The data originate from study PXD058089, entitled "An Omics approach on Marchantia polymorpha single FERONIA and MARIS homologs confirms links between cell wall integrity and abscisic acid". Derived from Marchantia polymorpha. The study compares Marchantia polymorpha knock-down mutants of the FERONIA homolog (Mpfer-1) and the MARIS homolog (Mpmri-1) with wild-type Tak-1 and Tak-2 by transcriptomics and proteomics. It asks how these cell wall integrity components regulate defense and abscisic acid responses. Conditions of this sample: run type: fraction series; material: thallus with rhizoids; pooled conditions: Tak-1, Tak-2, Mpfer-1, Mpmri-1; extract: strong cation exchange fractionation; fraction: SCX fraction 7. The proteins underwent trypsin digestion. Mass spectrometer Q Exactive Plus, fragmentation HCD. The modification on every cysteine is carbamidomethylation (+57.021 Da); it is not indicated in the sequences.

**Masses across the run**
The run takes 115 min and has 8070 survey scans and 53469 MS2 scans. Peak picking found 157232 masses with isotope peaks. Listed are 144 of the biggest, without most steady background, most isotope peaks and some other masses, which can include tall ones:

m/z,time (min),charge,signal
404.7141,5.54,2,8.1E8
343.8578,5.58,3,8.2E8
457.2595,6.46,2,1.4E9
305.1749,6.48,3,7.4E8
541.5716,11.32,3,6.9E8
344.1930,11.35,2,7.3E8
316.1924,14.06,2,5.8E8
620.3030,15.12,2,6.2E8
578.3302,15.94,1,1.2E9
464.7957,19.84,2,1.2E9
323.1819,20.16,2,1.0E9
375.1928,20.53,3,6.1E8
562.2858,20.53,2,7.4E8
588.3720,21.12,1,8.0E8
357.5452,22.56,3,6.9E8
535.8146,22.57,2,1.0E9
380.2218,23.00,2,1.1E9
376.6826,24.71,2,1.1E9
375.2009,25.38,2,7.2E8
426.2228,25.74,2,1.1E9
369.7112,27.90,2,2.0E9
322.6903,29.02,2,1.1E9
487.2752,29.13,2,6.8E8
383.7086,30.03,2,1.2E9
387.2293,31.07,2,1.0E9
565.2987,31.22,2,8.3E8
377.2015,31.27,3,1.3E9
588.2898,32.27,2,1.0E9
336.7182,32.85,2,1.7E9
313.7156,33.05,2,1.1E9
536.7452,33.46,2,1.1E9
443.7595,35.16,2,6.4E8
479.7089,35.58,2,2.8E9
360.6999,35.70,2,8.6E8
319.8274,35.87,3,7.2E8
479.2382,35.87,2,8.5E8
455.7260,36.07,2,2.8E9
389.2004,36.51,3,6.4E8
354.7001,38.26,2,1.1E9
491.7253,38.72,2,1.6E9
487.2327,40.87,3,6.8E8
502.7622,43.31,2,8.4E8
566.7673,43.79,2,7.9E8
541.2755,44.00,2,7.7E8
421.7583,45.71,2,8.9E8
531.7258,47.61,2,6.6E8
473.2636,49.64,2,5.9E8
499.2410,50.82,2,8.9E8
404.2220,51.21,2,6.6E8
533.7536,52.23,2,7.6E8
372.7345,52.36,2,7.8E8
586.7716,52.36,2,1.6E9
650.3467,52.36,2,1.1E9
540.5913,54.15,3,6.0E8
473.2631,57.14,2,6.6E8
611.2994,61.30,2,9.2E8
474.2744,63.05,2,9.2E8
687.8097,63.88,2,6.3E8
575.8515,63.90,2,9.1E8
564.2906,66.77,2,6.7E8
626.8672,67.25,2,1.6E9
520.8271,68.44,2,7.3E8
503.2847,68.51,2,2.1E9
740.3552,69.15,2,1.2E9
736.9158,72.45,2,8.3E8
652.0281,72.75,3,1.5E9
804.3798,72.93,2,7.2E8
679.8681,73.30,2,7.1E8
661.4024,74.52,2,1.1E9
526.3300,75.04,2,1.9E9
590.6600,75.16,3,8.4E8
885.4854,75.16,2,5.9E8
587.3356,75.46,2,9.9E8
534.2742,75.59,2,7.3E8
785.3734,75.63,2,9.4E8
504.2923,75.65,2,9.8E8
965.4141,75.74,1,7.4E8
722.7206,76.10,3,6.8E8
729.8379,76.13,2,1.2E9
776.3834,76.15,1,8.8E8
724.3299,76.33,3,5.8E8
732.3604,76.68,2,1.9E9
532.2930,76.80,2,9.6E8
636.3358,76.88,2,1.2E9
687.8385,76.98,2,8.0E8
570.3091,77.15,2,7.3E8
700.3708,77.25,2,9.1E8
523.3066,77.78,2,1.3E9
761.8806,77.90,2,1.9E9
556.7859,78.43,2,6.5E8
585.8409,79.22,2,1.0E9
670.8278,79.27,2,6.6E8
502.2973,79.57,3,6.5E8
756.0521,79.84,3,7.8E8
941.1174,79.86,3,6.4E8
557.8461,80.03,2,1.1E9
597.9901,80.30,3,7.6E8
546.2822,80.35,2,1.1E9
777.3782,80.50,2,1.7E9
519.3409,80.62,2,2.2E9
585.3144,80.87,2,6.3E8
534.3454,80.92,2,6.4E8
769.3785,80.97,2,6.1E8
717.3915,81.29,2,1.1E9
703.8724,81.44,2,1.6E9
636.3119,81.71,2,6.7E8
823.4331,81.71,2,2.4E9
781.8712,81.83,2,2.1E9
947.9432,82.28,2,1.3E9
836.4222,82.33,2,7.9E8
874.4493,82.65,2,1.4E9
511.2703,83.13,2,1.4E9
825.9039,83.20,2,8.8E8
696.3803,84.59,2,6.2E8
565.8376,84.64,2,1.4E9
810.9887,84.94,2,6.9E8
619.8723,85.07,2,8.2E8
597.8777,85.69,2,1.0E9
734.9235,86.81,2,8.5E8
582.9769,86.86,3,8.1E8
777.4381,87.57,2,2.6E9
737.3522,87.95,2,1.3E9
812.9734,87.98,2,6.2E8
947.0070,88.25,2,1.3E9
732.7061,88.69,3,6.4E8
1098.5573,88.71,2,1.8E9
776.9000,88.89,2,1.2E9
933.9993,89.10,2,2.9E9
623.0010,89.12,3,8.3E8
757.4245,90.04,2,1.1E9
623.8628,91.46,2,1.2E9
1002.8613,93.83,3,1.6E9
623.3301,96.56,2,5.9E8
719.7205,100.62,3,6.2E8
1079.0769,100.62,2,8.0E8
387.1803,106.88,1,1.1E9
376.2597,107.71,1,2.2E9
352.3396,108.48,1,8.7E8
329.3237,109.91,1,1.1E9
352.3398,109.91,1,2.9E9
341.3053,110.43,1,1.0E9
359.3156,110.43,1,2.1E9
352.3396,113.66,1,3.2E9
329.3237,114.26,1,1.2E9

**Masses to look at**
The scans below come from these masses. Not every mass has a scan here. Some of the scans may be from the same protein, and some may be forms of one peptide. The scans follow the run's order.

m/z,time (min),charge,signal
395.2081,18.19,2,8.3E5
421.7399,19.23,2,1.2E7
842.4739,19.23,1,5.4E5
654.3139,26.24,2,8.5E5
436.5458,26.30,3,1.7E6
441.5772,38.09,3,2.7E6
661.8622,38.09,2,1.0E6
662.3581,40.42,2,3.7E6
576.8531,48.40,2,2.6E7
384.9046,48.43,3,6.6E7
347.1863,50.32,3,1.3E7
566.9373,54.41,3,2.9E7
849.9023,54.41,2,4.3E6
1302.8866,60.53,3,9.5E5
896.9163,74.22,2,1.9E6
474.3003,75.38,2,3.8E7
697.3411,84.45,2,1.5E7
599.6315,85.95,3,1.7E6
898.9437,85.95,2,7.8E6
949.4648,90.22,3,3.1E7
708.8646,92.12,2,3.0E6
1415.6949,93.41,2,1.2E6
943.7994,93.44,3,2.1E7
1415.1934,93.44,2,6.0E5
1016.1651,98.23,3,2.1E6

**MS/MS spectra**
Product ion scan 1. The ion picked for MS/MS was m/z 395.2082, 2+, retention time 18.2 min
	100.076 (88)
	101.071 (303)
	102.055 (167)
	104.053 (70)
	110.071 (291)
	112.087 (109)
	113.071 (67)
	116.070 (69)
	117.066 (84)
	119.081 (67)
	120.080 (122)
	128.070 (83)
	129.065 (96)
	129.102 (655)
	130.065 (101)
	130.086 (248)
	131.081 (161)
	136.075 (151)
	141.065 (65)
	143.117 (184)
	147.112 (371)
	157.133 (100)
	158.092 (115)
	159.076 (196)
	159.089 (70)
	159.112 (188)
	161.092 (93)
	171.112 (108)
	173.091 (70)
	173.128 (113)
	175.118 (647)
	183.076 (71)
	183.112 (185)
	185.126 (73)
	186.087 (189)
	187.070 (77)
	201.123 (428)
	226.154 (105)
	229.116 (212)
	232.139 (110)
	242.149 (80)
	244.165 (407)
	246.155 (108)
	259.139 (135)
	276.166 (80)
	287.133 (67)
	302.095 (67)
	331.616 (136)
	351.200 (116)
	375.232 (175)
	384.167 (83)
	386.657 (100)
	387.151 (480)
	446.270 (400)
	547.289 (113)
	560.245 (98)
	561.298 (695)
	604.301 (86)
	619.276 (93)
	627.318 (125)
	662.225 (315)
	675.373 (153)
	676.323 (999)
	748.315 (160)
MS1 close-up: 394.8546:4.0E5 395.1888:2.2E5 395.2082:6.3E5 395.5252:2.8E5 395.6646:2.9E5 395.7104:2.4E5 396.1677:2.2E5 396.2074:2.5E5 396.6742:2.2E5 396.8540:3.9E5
Proposed peptide: IDDAVTR (0.99)
Ions assigned: 112.09 imm R-NH3 | 158.09 y1-NH3 | 175.12 y1 | 201.12 a2 | 229.12 b2 | 259.14 y2-NH3 | 276.17 y2 | 302.10 internal DDA | 375.23 y3 | 446.27 y4 | 561.30 y5 | 676.32 y6

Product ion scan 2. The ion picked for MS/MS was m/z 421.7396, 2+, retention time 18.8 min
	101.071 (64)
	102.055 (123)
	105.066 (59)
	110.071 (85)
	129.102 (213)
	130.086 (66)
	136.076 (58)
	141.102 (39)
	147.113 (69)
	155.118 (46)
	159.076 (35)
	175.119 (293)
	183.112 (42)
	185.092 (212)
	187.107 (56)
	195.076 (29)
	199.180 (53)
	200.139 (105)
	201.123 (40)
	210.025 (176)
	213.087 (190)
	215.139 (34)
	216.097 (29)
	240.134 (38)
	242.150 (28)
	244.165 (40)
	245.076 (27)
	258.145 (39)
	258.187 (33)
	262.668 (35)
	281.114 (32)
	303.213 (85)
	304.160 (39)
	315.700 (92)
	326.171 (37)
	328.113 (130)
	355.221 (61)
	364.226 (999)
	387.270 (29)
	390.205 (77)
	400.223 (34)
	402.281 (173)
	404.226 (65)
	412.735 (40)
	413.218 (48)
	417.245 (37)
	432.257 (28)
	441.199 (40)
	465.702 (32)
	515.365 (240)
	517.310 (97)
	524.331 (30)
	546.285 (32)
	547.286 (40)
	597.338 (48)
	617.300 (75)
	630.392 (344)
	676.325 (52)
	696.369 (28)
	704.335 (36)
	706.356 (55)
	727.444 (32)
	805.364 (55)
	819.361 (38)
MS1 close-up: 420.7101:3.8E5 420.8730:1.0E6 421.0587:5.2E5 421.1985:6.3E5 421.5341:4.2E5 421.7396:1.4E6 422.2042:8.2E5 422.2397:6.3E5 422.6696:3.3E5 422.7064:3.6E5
Proposed peptide: DPDLVKR (0.99)
Ions assigned: 175.12 y1 | 185.09 a2 | 195.08 b2-H2O | 213.09 b2 | 258.19 y4²⁺ | 303.21 y2 | 315.70 y5²⁺ | 326.17 b6-NH3²⁺ | 328.11 b3 | 355.22 y6-H2O²⁺ | 364.23 y6²⁺ | 402.28 y3 | 412.74 p-H2O²⁺ | 441.20 b4 | 515.37 y4 | 630.39 y5 | 727.44 y6

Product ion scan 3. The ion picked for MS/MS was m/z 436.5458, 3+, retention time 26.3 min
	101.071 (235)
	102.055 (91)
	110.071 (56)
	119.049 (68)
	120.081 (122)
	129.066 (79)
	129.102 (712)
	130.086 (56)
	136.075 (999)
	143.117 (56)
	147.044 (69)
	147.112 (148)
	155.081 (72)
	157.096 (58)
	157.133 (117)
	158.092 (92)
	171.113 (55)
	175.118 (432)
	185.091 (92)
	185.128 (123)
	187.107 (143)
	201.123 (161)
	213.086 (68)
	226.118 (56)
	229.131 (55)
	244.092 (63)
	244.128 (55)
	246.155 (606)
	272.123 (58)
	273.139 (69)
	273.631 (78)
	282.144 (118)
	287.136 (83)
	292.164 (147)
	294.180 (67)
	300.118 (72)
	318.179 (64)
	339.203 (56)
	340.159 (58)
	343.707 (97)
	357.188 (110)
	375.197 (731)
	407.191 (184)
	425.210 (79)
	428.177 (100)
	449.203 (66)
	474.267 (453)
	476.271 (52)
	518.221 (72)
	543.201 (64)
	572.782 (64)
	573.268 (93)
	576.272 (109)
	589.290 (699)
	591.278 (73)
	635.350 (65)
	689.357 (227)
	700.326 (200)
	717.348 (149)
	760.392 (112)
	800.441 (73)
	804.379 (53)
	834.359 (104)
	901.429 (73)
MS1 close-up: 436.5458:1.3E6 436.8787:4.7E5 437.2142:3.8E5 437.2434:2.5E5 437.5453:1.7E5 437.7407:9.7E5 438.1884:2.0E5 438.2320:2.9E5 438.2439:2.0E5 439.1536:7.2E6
Proposed peptide: YKDPSQDVEAR (0.99)
Ions assigned: 101.07 imm Q | 102.06 imm E | 136.08 imm Y | 157.10 internal PS-CO | 158.09 y1-NH3 | 175.12 y1 | 185.09 internal PS | 213.09 internal DP | 229.13 y2-NH3 | 244.09 internal QD | 244.13 internal KD | 246.16 y2 | 287.14 b5-H2O²⁺ | 292.16 b2 | 300.12 internal DPS | 357.19 y3-H2O | 375.20 y3 | 407.19 b3 | 428.18 internal DPSQ | 474.27 y4 | 572.78 y10²⁺ | 573.27 b5-H2O | 589.29 y5 | 591.28 b5 | 700.33 y6-NH3 | 717.35 y6 | 804.38 y7 | 834.36 b7 | 901.43 y8

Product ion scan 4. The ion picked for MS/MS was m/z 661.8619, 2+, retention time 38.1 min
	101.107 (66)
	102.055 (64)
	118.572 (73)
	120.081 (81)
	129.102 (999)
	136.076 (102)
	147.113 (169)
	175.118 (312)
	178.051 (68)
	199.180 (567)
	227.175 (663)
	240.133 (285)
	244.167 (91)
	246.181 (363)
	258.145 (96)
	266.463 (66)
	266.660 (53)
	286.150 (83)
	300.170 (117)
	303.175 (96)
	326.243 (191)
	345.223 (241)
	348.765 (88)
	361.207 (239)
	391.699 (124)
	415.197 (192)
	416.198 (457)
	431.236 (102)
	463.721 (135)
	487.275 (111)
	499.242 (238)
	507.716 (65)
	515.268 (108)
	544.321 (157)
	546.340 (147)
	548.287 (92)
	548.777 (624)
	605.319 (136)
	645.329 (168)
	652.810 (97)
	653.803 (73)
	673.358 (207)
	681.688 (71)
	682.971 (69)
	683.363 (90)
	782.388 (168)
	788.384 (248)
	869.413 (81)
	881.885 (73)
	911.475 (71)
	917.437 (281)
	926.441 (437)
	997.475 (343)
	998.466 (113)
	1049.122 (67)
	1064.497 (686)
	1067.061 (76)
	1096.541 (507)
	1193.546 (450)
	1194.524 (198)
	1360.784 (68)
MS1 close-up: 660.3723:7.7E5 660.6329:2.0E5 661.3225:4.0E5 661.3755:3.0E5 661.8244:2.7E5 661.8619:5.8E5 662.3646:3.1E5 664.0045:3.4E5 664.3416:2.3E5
Proposed peptide: IIVAGSHANDLGR (0.99)
Ions assigned: 175.12 y1 | 199.18 a2 | 227.18 b2 | 326.24 b3 | 345.22 y3 | 391.70 y7²⁺ | 463.72 y9²⁺ | 499.24 y10²⁺ | 548.78 y11²⁺ | 605.32 y12²⁺ | 645.33 y6 | 782.39 y7 | 869.41 y8 | 926.44 y9 | 997.48 y10 | 1096.54 y11
Apparently also in the isolation window: KEFEDELQQR [z=2] - 258.15 b2 | 303.18 y2 | 431.24 y3 | 544.32 y4 | 673.36 y5 | 788.38 y6 | 1064.50 y8 | 1193.55 y9

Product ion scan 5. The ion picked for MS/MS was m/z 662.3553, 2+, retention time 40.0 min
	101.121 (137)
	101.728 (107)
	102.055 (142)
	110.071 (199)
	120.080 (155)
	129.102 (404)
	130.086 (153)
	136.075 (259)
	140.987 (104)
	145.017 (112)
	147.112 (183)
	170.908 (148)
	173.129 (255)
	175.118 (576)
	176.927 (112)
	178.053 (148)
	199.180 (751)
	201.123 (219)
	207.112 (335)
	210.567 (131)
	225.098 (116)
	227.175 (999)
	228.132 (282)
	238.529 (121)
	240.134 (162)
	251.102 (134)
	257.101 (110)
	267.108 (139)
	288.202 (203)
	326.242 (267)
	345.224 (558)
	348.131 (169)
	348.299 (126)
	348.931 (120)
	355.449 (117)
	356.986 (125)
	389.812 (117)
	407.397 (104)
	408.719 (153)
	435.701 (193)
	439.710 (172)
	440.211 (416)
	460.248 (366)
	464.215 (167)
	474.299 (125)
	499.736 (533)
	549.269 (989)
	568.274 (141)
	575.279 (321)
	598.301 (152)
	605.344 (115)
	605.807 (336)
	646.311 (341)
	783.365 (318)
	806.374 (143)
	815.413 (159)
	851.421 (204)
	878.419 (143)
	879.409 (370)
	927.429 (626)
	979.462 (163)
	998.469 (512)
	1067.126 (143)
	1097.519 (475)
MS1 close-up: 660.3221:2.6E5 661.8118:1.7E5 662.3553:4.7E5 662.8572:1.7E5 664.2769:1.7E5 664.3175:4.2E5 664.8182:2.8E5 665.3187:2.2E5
Relative to scan 4, this peptide measures about 0.99 Da heavier. Shared peaks include scan 4's b2, b3, y1 and y3. Moved by the same mass, divided by the ion's charge: scan 4's y6 to 646.31, y7 to 783.37, y9 to 927.43, y9²⁺ to 464.22, y10 to 998.47.
Proposed peptide: IIVAGSHAN(deam)DLGR (0.99)
Ions assigned: 110.07 imm H | 175.12 y1 | 199.18 a2 | 225.10 internal SH | 227.18 b2 | 228.13 internal VAG | 326.24 b3 | 345.22 y3 | 435.70 y8²⁺ | 460.25 y4 | 464.22 y9²⁺ | 499.74 y10²⁺ | 549.27 y11²⁺ | 575.28 y5 | 605.81 y12²⁺ | 646.31 y6 | 783.37 y7 | 927.43 y9 | 998.47 y10 | 1097.52 y11

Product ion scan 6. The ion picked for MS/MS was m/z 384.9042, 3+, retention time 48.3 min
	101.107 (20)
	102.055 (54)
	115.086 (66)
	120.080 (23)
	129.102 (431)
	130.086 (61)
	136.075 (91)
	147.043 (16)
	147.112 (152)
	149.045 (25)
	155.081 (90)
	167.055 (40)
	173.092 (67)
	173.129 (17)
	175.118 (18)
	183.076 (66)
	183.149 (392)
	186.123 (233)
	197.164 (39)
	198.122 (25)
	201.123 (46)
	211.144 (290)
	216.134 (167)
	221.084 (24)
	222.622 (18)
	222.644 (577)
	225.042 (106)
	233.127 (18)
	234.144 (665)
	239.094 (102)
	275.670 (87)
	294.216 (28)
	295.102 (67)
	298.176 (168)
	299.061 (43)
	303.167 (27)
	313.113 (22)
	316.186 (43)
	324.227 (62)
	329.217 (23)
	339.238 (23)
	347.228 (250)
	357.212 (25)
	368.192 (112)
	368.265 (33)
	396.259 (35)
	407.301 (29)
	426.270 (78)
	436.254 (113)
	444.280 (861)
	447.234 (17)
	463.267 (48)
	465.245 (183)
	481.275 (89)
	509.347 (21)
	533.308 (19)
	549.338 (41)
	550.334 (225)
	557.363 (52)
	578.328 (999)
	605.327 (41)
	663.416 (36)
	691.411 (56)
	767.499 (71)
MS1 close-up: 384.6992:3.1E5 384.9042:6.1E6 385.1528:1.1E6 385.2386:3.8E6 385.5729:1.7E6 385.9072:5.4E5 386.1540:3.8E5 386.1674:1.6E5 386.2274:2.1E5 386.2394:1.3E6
Proposed peptide: EAGKPLLPLSK (0.99)
Ions assigned: 101.11 imm K | 102.06 a1 | 129.10 y1-H2O | 130.09 y1-NH3 | 147.11 y1 | 173.09 a2 | 173.13 internal LS-CO | 183.08 b2-H2O | 183.15 internal PL-CO | 186.12 internal GK | 201.12 internal LS | 211.14 internal PL | 216.13 y2-H2O | 222.64 y4²⁺ | 233.13 b5-H2O²⁺ | 234.14 y2 | 298.18 internal PLS | 324.23 internal PLL | 329.22 y3-H2O | 339.24 internal KPL | 347.23 y3 | 368.19 b4-H2O | 396.26 internal GKPL | 426.27 y4-H2O | 444.28 y4 | 465.25 b5-H2O | 557.36 y5 | 578.33 b6-H2O | 691.41 b7-H2O | 767.50 y7

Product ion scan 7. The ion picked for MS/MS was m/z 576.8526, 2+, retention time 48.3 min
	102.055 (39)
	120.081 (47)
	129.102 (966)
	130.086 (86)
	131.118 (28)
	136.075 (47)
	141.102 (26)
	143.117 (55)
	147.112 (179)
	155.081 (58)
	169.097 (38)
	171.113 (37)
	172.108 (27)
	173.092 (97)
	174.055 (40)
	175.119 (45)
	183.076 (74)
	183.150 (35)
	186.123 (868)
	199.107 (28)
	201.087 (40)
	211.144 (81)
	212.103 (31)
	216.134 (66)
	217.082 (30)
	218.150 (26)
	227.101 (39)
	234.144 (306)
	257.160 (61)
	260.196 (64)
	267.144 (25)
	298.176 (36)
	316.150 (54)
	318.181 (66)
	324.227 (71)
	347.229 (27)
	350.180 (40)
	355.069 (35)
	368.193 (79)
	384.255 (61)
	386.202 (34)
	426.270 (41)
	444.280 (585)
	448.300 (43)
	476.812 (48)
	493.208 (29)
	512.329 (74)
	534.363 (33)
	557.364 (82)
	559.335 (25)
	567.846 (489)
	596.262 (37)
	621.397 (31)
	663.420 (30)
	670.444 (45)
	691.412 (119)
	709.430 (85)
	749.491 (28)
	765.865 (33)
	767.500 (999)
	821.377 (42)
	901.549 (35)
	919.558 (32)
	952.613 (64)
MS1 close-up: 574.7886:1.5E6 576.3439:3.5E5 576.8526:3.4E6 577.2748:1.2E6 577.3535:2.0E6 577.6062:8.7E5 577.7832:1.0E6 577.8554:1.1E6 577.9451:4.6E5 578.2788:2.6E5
Same neutral mass as scan 6, in a different charge state and at about the same time. Recurring here: scan 6's y1, y2, y3, y4, y5 and y7.
Proposed peptide: EAGKPLLPLSK (0.99)
Ions assigned: 102.06 a1 | 129.10 y1-H2O | 130.09 y1-NH3 | 147.11 y1 | 173.09 a2 | 183.08 b2-H2O | 183.15 internal PL-CO | 186.12 internal GK | 201.09 b2 | 211.14 internal PL | 216.13 y2-H2O | 234.14 y2 | 257.16 internal AGK | 298.18 internal PLS | 324.23 internal PLL | 347.23 y3 | 368.19 b4-H2O | 384.26 y7²⁺ | 386.20 b4 | 426.27 y4-H2O | 444.28 y4 | 448.30 y8²⁺ | 476.81 y9²⁺ | 512.33 y10²⁺ | 534.36 internal PLLPL | 557.36 y5 | 567.85 p-H2O²⁺ | 621.40 internal PLLPLS | 670.44 y6 | 691.41 b7-H2O | 749.49 y7-H2O | 767.50 y7 | 901.55 b9-H2O | 919.56 b9 | 952.61 y9

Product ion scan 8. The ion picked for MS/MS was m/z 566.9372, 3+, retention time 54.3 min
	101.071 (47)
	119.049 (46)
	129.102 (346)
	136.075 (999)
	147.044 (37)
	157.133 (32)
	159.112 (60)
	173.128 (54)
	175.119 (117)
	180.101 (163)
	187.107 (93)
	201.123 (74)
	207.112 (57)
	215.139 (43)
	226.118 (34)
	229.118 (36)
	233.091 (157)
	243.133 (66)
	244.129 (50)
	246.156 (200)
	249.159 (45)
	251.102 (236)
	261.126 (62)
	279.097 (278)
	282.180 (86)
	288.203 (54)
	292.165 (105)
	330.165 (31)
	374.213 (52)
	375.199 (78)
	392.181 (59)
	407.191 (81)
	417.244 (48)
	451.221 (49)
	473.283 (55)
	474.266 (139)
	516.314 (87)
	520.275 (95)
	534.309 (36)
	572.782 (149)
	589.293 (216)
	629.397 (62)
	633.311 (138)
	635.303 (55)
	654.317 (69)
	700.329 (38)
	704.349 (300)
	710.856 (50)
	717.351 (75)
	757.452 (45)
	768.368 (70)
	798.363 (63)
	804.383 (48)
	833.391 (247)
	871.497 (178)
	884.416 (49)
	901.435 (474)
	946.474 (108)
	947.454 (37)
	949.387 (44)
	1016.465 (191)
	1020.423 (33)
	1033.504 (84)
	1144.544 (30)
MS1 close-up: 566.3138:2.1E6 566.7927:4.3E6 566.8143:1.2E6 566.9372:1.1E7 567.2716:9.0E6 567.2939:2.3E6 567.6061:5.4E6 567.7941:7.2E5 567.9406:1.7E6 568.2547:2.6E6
Relative to scan 3, the neutral mass is about 391.17 Da heavier. Shared peaks include that scan's y2, y3, y4, y5, y6, y7, y8 and y10²⁺. Moved by the same mass: that scan's b3 to 798.36 (b6 here).
Proposed peptide: YDLYKDPSQDVEAR (0.99)
Ions assigned: 101.07 imm Q | 136.08 imm Y | 175.12 y1 | 201.12 internal DL-CO | 229.12 internal DL | 244.13 internal KD | 246.16 y2 | 251.10 a2 | 279.10 b2 | 292.17 internal YK | 375.20 y3 | 392.18 b3 | 407.19 internal YKD | 451.22 y8²⁺ | 474.27 y4 | 520.28 internal DLYK | 572.78 y10²⁺ | 589.29 y5 | 654.32 y11²⁺ | 700.33 y6-NH3 | 710.86 y12²⁺ | 717.35 y6 | 768.37 y13²⁺ | 798.36 b6 | 804.38 y7 | 884.42 y8-NH3 | 901.44 y8 | 1016.47 y9

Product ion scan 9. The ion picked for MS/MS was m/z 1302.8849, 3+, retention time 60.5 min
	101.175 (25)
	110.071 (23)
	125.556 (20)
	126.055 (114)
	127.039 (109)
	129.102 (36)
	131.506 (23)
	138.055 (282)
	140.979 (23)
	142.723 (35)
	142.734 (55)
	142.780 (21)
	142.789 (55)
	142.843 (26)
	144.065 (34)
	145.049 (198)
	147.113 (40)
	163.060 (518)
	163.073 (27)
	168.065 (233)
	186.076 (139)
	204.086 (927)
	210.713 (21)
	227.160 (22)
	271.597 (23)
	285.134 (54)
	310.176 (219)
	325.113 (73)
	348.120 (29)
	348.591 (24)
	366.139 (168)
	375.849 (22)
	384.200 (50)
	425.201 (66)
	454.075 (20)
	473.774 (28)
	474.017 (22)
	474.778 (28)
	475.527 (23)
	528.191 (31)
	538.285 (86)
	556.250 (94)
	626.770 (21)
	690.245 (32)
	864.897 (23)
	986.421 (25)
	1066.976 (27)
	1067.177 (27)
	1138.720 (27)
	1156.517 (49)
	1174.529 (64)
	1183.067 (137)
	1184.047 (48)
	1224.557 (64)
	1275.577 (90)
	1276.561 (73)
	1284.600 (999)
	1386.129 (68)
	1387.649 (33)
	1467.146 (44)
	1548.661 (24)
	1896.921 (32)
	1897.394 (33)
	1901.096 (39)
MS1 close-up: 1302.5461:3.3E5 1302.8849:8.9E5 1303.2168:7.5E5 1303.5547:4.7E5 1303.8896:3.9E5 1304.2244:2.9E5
Proposed peptide: HFVGDGGTTNGINEN(HexNAc2Hex7)NTVIDYK as its M+1 isotope (0.90)
Ions assigned: 110.07 imm H | 129.10 y1-H2O | 138.06 HexNAc fragment oxonium | 144.07 HexNAc fragment oxonium | 147.11 y1 | 168.07 HexNAc-2H2O oxonium | 186.08 HexNAc-H2O oxonium | 204.09 HexNAc oxonium | 285.13 b2 | 310.18 y2 | 366.14 HexHexNAc oxonium | 384.20 b3 | 425.20 y3 | 528.19 Hex2HexNAc oxonium | 538.29 y4 | 556.25 b5 | 986.42 b10 | 1156.52 b12 | 1183.07 Y0²⁺ | 1284.60 Y1²⁺ | 1386.13 Y2²⁺ | 1467.15 Y3²⁺

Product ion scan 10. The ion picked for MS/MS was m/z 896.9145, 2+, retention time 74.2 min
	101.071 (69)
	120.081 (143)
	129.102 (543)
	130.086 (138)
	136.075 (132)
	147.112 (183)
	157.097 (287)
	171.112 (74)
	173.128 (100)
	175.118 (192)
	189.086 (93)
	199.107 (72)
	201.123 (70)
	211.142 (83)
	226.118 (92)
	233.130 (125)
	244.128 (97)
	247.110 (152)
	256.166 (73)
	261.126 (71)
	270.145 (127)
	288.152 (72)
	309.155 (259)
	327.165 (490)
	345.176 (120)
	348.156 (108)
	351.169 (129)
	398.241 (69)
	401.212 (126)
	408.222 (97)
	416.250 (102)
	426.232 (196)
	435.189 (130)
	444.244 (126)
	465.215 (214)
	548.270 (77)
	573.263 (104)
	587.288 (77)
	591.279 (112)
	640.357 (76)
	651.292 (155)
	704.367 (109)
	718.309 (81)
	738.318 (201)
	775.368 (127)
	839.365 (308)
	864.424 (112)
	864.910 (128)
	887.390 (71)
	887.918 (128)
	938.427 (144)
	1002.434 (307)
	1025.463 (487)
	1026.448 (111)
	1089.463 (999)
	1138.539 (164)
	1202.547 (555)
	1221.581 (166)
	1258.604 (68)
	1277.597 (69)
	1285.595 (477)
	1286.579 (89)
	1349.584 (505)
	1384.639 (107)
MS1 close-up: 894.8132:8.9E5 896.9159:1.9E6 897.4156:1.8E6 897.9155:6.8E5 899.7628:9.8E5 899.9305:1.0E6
Proposed peptide: GVSTVM(ox)ISYTSWNGM(ox)K (0.99)
Ions assigned: 129.10 a2 | 130.09 y1-NH3 | 136.08 imm Y | 147.11 y1 | 157.10 b2 | 173.13 internal TV-CO | 189.09 internal ST | 201.12 internal TV | 226.12 b3-H2O | 233.13 internal M(ox)I-CO | 244.13 b3 | 247.11 internal VM(ox) | 261.13 internal M(ox)I | 270.15 internal VST-H2O | 288.15 internal VST | 327.17 b4-H2O | 345.18 b4 | 348.16 internal TVM(ox) | 351.17 y3 | 401.21 y4-CH4SO | 416.25 a5 | 426.23 b5-H2O | 435.19 internal STVM(ox) | 444.24 b5 | 465.22 y4 | 573.26 b6-H2O | 587.29 y5-CH4SO | 591.28 b6 | 651.29 y5 | 704.37 b7 | 738.32 y6 | 775.37 y7-CH4SO | 839.37 y7 | 864.91 p-CH4SO²⁺ | 1002.43 y8 | 1025.46 y9-CH4SO | 1089.46 y9 | 1202.55 y10 | 1349.58 y11

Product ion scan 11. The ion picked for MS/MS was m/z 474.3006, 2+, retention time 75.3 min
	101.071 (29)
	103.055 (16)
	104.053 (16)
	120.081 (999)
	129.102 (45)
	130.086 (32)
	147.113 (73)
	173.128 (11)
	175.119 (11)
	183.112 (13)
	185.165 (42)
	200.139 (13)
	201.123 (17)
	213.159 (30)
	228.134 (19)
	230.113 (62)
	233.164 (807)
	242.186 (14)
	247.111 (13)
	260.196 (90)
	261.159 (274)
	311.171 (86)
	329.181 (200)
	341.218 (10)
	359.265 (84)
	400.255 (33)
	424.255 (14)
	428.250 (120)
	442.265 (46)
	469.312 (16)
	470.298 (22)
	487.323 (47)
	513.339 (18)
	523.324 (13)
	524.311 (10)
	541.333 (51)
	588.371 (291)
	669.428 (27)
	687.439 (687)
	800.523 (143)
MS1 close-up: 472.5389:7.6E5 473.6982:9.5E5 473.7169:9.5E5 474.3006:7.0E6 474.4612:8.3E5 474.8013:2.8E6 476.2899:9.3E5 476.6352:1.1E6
Proposed peptide: FLVTQVLK (0.99)
Ions assigned: 101.07 imm Q | 120.08 imm F | 129.10 y1-H2O | 130.09 y1-NH3 | 147.11 y1 | 173.13 internal VT-CO | 183.11 internal VT-H2O | 185.17 internal LV-CO | 200.14 internal QV-CO | 201.12 internal VT | 213.16 internal LV | 228.13 internal QV | 230.11 internal TQ | 233.16 a2 | 242.19 y2-H2O | 260.20 y2 | 261.16 b2 | 311.17 internal VTQ-H2O | 329.18 internal VTQ | 341.22 internal QVL | 359.27 y3 | 428.25 internal VTQV | 442.27 internal LVTQ | 469.31 y4-H2O | 470.30 y4-NH3 | 487.32 y4 | 588.37 y5 | 669.43 y6-H2O | 687.44 y6 | 800.52 y7

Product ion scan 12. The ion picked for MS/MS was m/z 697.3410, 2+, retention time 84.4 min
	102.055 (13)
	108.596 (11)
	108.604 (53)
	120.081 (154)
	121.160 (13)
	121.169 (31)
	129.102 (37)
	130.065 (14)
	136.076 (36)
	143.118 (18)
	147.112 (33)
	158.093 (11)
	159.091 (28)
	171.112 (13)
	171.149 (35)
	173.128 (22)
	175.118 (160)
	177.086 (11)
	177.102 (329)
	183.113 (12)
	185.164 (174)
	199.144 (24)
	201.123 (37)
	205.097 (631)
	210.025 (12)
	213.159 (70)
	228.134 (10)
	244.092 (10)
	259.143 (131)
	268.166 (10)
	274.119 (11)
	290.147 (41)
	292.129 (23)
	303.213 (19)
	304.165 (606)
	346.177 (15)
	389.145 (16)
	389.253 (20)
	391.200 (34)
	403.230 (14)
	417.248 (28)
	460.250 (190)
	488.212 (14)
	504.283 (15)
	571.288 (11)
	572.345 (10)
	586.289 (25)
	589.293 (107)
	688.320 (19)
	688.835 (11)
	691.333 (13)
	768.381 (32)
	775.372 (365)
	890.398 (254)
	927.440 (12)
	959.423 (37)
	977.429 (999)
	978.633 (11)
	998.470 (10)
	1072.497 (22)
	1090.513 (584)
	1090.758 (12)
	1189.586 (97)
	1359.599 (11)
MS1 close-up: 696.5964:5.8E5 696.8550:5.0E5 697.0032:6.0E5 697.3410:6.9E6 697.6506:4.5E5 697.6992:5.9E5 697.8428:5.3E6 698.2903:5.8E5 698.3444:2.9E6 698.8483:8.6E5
Proposed peptide: GFVISDWEGIDR (0.99)
Ions assigned: 102.06 imm E | 120.08 imm F | 143.12 internal GI-CO | 158.09 y1-NH3 | 159.09 imm W | 171.11 internal GI | 173.13 internal IS-CO | 175.12 y1 | 177.10 a2 | 183.11 internal IS-H2O | 185.16 internal VI-CO | 201.12 internal IS | 205.10 b2 | 213.16 internal VI | 290.15 y2 | 304.17 b3 | 389.15 internal SDW | 389.25 a4 | 403.23 y3 | 417.25 b4 | 460.25 y4 | 504.28 b5 | 571.29 y5-H2O | 586.29 y10-H2O²⁺ | 589.29 y5 | 775.37 y6 | 890.40 y7 | 959.42 y8-H2O | 977.43 y8 | 1072.50 y9-H2O | 1090.51 y9 | 1189.59 y10

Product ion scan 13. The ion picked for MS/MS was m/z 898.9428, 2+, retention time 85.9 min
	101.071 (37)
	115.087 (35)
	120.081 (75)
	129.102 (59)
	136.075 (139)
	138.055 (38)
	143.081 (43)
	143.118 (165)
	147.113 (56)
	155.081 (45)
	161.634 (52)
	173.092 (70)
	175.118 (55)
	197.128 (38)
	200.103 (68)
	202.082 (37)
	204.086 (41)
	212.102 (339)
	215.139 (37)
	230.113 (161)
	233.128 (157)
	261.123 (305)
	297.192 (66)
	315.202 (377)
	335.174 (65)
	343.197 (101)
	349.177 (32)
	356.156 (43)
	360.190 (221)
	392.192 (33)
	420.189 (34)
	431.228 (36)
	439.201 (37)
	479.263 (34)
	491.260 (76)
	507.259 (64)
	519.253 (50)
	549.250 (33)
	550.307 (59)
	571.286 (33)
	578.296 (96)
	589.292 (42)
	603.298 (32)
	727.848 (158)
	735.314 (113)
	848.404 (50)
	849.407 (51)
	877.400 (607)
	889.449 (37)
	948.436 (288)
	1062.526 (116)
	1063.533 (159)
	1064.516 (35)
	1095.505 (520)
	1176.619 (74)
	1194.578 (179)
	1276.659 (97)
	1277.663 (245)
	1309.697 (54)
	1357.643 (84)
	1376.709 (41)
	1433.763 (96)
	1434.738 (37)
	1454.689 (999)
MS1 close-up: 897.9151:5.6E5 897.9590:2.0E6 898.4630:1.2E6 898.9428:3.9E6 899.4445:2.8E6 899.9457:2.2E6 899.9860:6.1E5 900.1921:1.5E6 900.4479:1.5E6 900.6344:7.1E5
Proposed peptide: ATGIPYVFAPCIATCR (0.99)
Ions assigned: 120.08 imm F | 136.08 imm Y | 155.08 b2-H2O | 173.09 b2 | 175.12 y1 | 212.10 b3-H2O | 230.11 b3 | 233.13 internal PY-CO | 261.12 internal PY | 315.20 a4 | 343.20 b4 | 360.19 internal PYV | 431.23 internal GIPY | 507.26 internal PYVF | 578.30 internal PYVFA | 727.85 y12²⁺ | 877.40 y7 | 948.44 y8 | 1095.51 y9 | 1194.58 y10 | 1357.64 y11 | 1454.69 y12
Apparently also in the isolation window: AAGYGVTILTLGEEASDK [z=2] - 143.08 b2 | 147.11 y1 | 200.10 b3 | 420.19 b5 | 519.25 b6 | 549.25 y5 | 735.31 y7 | 848.40 y8 | 1062.53 y10 | 1276.66 y12

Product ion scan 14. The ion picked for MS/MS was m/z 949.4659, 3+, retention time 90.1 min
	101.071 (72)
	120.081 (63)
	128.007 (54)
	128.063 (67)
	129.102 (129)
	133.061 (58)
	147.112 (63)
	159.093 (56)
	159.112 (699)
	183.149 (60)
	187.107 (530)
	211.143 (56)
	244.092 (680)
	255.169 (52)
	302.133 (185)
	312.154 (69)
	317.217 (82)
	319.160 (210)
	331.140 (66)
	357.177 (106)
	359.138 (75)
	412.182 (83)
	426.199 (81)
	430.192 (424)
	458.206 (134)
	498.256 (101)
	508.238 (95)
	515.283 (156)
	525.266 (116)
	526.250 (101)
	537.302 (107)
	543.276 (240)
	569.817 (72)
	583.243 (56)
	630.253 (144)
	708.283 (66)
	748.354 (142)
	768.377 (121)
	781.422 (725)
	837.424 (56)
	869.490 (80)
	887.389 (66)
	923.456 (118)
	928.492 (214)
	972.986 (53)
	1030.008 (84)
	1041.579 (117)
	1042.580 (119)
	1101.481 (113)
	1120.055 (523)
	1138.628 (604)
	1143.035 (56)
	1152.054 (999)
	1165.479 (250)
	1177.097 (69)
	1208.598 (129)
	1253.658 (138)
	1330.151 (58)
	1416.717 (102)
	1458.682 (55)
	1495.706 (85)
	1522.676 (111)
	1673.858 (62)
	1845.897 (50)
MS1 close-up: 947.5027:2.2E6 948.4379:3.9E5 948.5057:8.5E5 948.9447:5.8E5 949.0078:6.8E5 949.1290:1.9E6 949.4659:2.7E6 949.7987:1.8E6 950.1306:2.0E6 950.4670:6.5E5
Proposed peptide: SVDQLPM(ox)NVGDEKYDPLFPFGYGLK as its M+1 isotope (0.95)
Ions assigned: 101.07 imm Q | 120.08 imm F | 129.10 y1-H2O | 147.11 y1 | 159.11 y3²⁺ | 183.15 internal LP-CO | 187.11 b2 | 211.14 internal LP | 244.09 internal DQ | 302.13 b3 | 317.22 y3 | 357.18 internal DQL | 359.14 internal PM(ox)N | 412.18 b4-H2O | 430.19 b4 | 458.21 internal PM(ox)NV | 515.28 a5 | 525.27 b5-H2O | 526.25 b5-NH3 | 537.30 y5 | 543.28 b5 | 569.82 y10²⁺ | 630.25 internal PM(ox)NVGD | 781.42 y7 | 837.42 y14²⁺ | 923.46 y16²⁺ | 928.49 y8 | 972.99 y17²⁺ | 1030.01 y18²⁺ | 1041.58 y9 | 1042.58 y9 13C | 1120.06 y20-CH4SO²⁺ | 1138.63 y10 | 1152.05 y20²⁺ | 1208.60 y21²⁺ | 1253.66 y11 | 1330.15 y23²⁺ | 1416.72 y12 | 1673.86 y14 | 1845.90 y16

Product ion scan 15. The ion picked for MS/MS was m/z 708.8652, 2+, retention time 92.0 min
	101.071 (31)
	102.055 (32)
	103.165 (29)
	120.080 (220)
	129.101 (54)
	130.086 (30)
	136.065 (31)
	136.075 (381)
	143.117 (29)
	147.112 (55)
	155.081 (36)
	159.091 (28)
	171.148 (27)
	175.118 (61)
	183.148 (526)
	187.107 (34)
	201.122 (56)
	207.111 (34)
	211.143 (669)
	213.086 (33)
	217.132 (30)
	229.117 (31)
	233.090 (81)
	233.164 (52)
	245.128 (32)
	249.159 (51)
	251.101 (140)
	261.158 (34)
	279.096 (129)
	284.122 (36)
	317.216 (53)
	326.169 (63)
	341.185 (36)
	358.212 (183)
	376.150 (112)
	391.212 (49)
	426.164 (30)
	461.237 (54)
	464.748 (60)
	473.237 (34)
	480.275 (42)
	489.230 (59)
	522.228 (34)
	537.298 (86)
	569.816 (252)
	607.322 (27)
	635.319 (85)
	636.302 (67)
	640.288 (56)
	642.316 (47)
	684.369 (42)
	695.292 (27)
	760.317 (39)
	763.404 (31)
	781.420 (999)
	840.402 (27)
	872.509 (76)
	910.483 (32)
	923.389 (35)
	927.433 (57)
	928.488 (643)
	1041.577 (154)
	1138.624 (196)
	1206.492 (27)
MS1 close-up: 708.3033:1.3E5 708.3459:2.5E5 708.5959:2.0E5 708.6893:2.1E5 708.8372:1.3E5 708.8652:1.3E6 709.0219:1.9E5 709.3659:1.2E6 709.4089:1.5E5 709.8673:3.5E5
Proposed peptide: YDPLFPFGYGLK (0.99)
Ions assigned: 120.08 imm F | 129.10 y1-H2O | 130.09 y1-NH3 | 136.08 imm Y | 147.11 y1 | 183.15 internal PL-CO | 211.14 internal PL | 213.09 internal DP | 217.13 internal FP-CO | 233.16 internal LF-CO | 245.13 internal FP | 251.10 a2 | 261.16 internal LF | 279.10 b2 | 317.22 y3 | 326.17 internal DPL | 358.21 internal PLF | 376.15 b3 | 391.21 y7²⁺ | 461.24 a4 | 464.75 y8²⁺ | 473.24 internal DPLF | 480.28 y4 | 489.23 b4 | 522.23 internal PFGYG | 537.30 y5 | 569.82 y10²⁺ | 635.32 internal PFGYGL | 636.30 b5 | 684.37 y6 | 781.42 y7 | 928.49 y8 | 1041.58 y9 | 1138.62 y10

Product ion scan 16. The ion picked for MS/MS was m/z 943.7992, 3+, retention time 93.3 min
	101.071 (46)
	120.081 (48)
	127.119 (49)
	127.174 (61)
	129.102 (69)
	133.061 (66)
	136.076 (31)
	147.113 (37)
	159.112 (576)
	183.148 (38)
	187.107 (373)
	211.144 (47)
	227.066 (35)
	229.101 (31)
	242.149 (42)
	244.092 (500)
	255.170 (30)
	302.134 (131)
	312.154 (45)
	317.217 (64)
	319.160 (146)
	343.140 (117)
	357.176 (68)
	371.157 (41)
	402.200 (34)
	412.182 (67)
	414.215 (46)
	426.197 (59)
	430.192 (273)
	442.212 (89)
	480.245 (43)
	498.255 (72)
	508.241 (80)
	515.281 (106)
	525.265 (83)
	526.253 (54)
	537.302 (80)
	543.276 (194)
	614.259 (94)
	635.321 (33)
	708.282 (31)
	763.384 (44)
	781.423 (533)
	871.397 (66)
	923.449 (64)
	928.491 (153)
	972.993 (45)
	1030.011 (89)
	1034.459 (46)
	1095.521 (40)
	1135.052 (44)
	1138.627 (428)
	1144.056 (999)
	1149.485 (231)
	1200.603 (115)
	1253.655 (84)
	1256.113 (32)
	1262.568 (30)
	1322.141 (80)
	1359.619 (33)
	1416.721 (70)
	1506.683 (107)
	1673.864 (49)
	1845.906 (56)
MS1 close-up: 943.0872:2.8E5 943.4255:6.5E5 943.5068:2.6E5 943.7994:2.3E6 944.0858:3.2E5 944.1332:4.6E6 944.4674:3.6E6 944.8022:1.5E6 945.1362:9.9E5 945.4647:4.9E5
Against scan 15, the neutral mass is about 1412.66 Da heavier. Shared peaks include that scan's y1, y3, y5, y7, y8 and y10.
Proposed peptide: SVDQLPMNVGDEKYDPLFPFGYGLK (0.99)
Ions assigned: 101.07 imm Q | 120.08 imm F | 129.10 y1-H2O | 136.08 imm Y | 147.11 y1 | 159.11 y3²⁺ | 183.15 internal LP-CO | 187.11 b2 | 211.14 internal LP | 229.10 internal PM | 242.15 internal QL | 244.09 internal DQ | 302.13 b3 | 317.22 y3 | 343.14 internal PMN | 357.18 internal DQL | 402.20 a4 | 412.18 b4-H2O | 430.19 b4 | 442.21 internal PMNV | 515.28 a5 | 525.27 b5-H2O | 526.25 b5-NH3 | 537.30 y5 | 543.28 b5 | 614.26 internal PMNVGD | 635.32 internal PFGYGL | 781.42 y7 | 923.45 y16²⁺ | 928.49 y8 | 972.99 y17²⁺ | 1030.01 y18²⁺ | 1095.52 y19²⁺ | 1135.05 y20-H2O²⁺ | 1138.63 y10 | 1144.06 y20²⁺ | 1200.60 y21²⁺ | 1253.66 y11 | 1256.11 y22-NH3²⁺ | 1322.14 y23²⁺ | 1416.72 y12 | 1673.86 y14 | 1845.91 y16

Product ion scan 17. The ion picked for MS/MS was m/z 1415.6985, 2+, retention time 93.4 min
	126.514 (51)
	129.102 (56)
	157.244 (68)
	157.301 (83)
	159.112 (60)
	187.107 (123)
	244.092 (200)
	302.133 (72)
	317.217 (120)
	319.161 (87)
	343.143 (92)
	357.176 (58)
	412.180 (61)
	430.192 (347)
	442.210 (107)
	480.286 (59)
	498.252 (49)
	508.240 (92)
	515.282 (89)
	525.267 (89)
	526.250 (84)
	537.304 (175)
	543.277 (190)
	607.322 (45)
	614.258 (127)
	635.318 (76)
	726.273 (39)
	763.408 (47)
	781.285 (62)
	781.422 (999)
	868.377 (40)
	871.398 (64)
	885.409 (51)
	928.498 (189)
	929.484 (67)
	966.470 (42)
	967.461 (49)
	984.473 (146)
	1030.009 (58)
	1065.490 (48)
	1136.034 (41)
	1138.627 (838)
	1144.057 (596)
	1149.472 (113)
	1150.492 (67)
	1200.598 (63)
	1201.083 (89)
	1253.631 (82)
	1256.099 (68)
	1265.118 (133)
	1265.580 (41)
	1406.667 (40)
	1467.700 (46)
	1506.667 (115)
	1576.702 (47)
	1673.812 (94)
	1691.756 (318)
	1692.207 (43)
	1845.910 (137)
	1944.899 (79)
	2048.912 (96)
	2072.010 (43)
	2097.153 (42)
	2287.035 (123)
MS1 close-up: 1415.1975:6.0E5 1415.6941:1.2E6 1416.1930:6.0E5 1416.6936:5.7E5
Proposed peptide: SVDQLPMNVGDEKYDPLFPFGYGLK as its M+1 isotope (0.99)
Ions assigned: 129.10 y1-H2O | 159.11 a2 | 187.11 b2 | 244.09 internal DQ | 302.13 b3 | 317.22 y3 | 343.14 internal PMN | 357.18 internal DQL | 412.18 b4-H2O | 430.19 b4 | 442.21 internal PMNV | 480.29 y4 | 515.28 a5 | 525.27 b5-H2O | 526.25 b5-NH3 | 537.30 y5 | 543.28 b5 | 614.26 internal PMNVGD | 635.32 internal PFGYGL | 781.42 y7 | 868.38 b8-NH3 | 885.41 b8 | 928.50 y8 | 966.47 b9-H2O | 967.46 b9-NH3 | 984.47 b9 | 1030.01 y18²⁺ | 1138.63 y10 | 1144.06 y20²⁺ | 1200.60 y21²⁺ | 1406.67 p-NH3²⁺ | 1691.76 b15 | 1845.91 y16

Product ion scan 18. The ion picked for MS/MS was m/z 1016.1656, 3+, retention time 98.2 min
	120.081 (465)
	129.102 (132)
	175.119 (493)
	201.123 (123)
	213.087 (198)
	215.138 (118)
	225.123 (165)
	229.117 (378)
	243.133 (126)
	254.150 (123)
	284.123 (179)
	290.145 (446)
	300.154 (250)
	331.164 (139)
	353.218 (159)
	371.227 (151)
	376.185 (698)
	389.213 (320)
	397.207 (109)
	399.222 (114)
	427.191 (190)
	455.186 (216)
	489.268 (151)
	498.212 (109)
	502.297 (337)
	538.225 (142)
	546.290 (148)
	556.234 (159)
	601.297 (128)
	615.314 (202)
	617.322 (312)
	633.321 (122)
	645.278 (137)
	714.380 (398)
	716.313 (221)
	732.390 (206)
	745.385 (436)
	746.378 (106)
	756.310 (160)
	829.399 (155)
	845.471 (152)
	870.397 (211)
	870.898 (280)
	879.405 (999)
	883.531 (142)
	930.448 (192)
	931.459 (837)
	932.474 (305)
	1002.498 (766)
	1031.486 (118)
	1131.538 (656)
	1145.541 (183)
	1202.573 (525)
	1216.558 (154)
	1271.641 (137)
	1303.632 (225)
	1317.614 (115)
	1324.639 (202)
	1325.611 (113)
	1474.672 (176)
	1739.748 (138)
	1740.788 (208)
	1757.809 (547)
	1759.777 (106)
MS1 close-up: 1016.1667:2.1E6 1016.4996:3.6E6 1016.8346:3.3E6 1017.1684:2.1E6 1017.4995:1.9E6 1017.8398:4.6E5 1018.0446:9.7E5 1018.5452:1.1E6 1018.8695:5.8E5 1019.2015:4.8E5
Proposed peptide: DLFIGSVLSGGGSVPDAGNTAEAWQDLVDR (0.99)
Ions assigned: 120.08 imm F | 175.12 y1 | 201.12 a2 | 213.09 internal PD | 229.12 b2 | 284.12 internal PDA | 290.15 y2 | 376.19 b3 | 389.21 y3 | 455.19 internal PDAGN | 489.27 b4 | 502.30 y4 | 546.29 b5 | 556.23 internal PDAGNT | 615.31 b6-H2O | 617.32 y5 | 633.32 b6 | 714.38 b7-H2O | 732.39 b7 | 745.39 y6 | 845.47 b8 | 870.40 y16-H2O²⁺ | 870.90 y16-NH3²⁺ | 879.41 y16²⁺ | 931.46 y7 | 1002.50 y8 | 1131.54 y9 | 1202.57 y10 | 1303.63 y11 | 1740.79 y16-NH3 | 1757.81 y16

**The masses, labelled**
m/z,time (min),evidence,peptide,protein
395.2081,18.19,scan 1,IDDAVTR,beta-glucosidase (A0AAF6AP68)
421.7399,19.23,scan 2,DPDLVKR,beta-glucosidase (A0AAF6AP68)
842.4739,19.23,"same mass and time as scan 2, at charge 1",DPDLVKR,beta-glucosidase (A0AAF6AP68)
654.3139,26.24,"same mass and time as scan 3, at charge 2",YKDPSQDVEAR,beta-glucosidase (A0AAF6AP68)
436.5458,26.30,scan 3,YKDPSQDVEAR,beta-glucosidase (A0AAF6AP68)
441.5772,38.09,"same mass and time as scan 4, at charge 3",IIVAGSHANDLGR,beta-glucosidase (A0AAF6AP68)
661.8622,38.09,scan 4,IIVAGSHANDLGR,beta-glucosidase (A0AAF6AP68)
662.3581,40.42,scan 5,IIVAGSHAN(deam)DLGR,beta-glucosidase (A0AAF6AP68)
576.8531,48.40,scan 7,EAGKPLLPLSK,beta-glucosidase (A0AAF6AP68)
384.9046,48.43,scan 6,EAGKPLLPLSK,beta-glucosidase (A0AAF6AP68)
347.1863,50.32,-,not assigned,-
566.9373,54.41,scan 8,YDLYKDPSQDVEAR,beta-glucosidase (A0AAF6AP68)
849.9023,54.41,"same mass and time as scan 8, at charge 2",YDLYKDPSQDVEAR,beta-glucosidase (A0AAF6AP68)
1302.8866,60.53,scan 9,HFVGDGGTTNGINEN(HexNAc2Hex7)NTVIDYK as its M+1 isotope,beta-glucosidase (A0AAF6AP68)
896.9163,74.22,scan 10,GVSTVM(ox)ISYTSWNGM(ox)K,beta-glucosidase (A0AAF6AP68)
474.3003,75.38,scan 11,FLVTQVLK,beta-glucosidase (A0AAF6AP68)
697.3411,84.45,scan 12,GFVISDWEGIDR,beta-glucosidase (A0AAF6AP68)
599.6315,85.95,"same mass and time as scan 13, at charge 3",ATGIPYVFAPCIATCR,beta-glucosidase (A0AAF6AP68)
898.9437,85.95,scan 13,ATGIPYVFAPCIATCR,beta-glucosidase (A0AAF6AP68)
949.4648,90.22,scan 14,SVDQLPM(ox)NVGDEKYDPLFPFGYGLK as its M+1 isotope,beta-glucosidase (A0AAF6AP68)
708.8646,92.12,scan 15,YDPLFPFGYGLK,beta-glucosidase (A0AAF6AP68)
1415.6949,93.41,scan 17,SVDQLPMNVGDEKYDPLFPFGYGLK as its M+1 isotope,beta-glucosidase (A0AAF6AP68)
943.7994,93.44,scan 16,SVDQLPMNVGDEKYDPLFPFGYGLK,beta-glucosidase (A0AAF6AP68)
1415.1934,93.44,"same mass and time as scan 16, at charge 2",SVDQLPMNVGDEKYDPLFPFGYGLK,beta-glucosidase (A0AAF6AP68)
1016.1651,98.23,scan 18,DLFIGSVLSGGGSVPDAGNTAEAWQDLVDR,beta-glucosidase (A0AAF6AP68)

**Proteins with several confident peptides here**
- Scans 1, 2, 3, 4, 5, 6, 7, 8, 9, 10, 11, 12, 13, 14, 15, 16, 17 and 18: 14 peptides of beta-glucosidase (Mp_1g11940, A0AAF6AP68). These scans cover residues 22-35, 67-96, 140-146, 157-172, 226-247, 264-279, 285-292, 299-310, 361-367, 416-426, 431-443 and 592-616 of its 652 residues.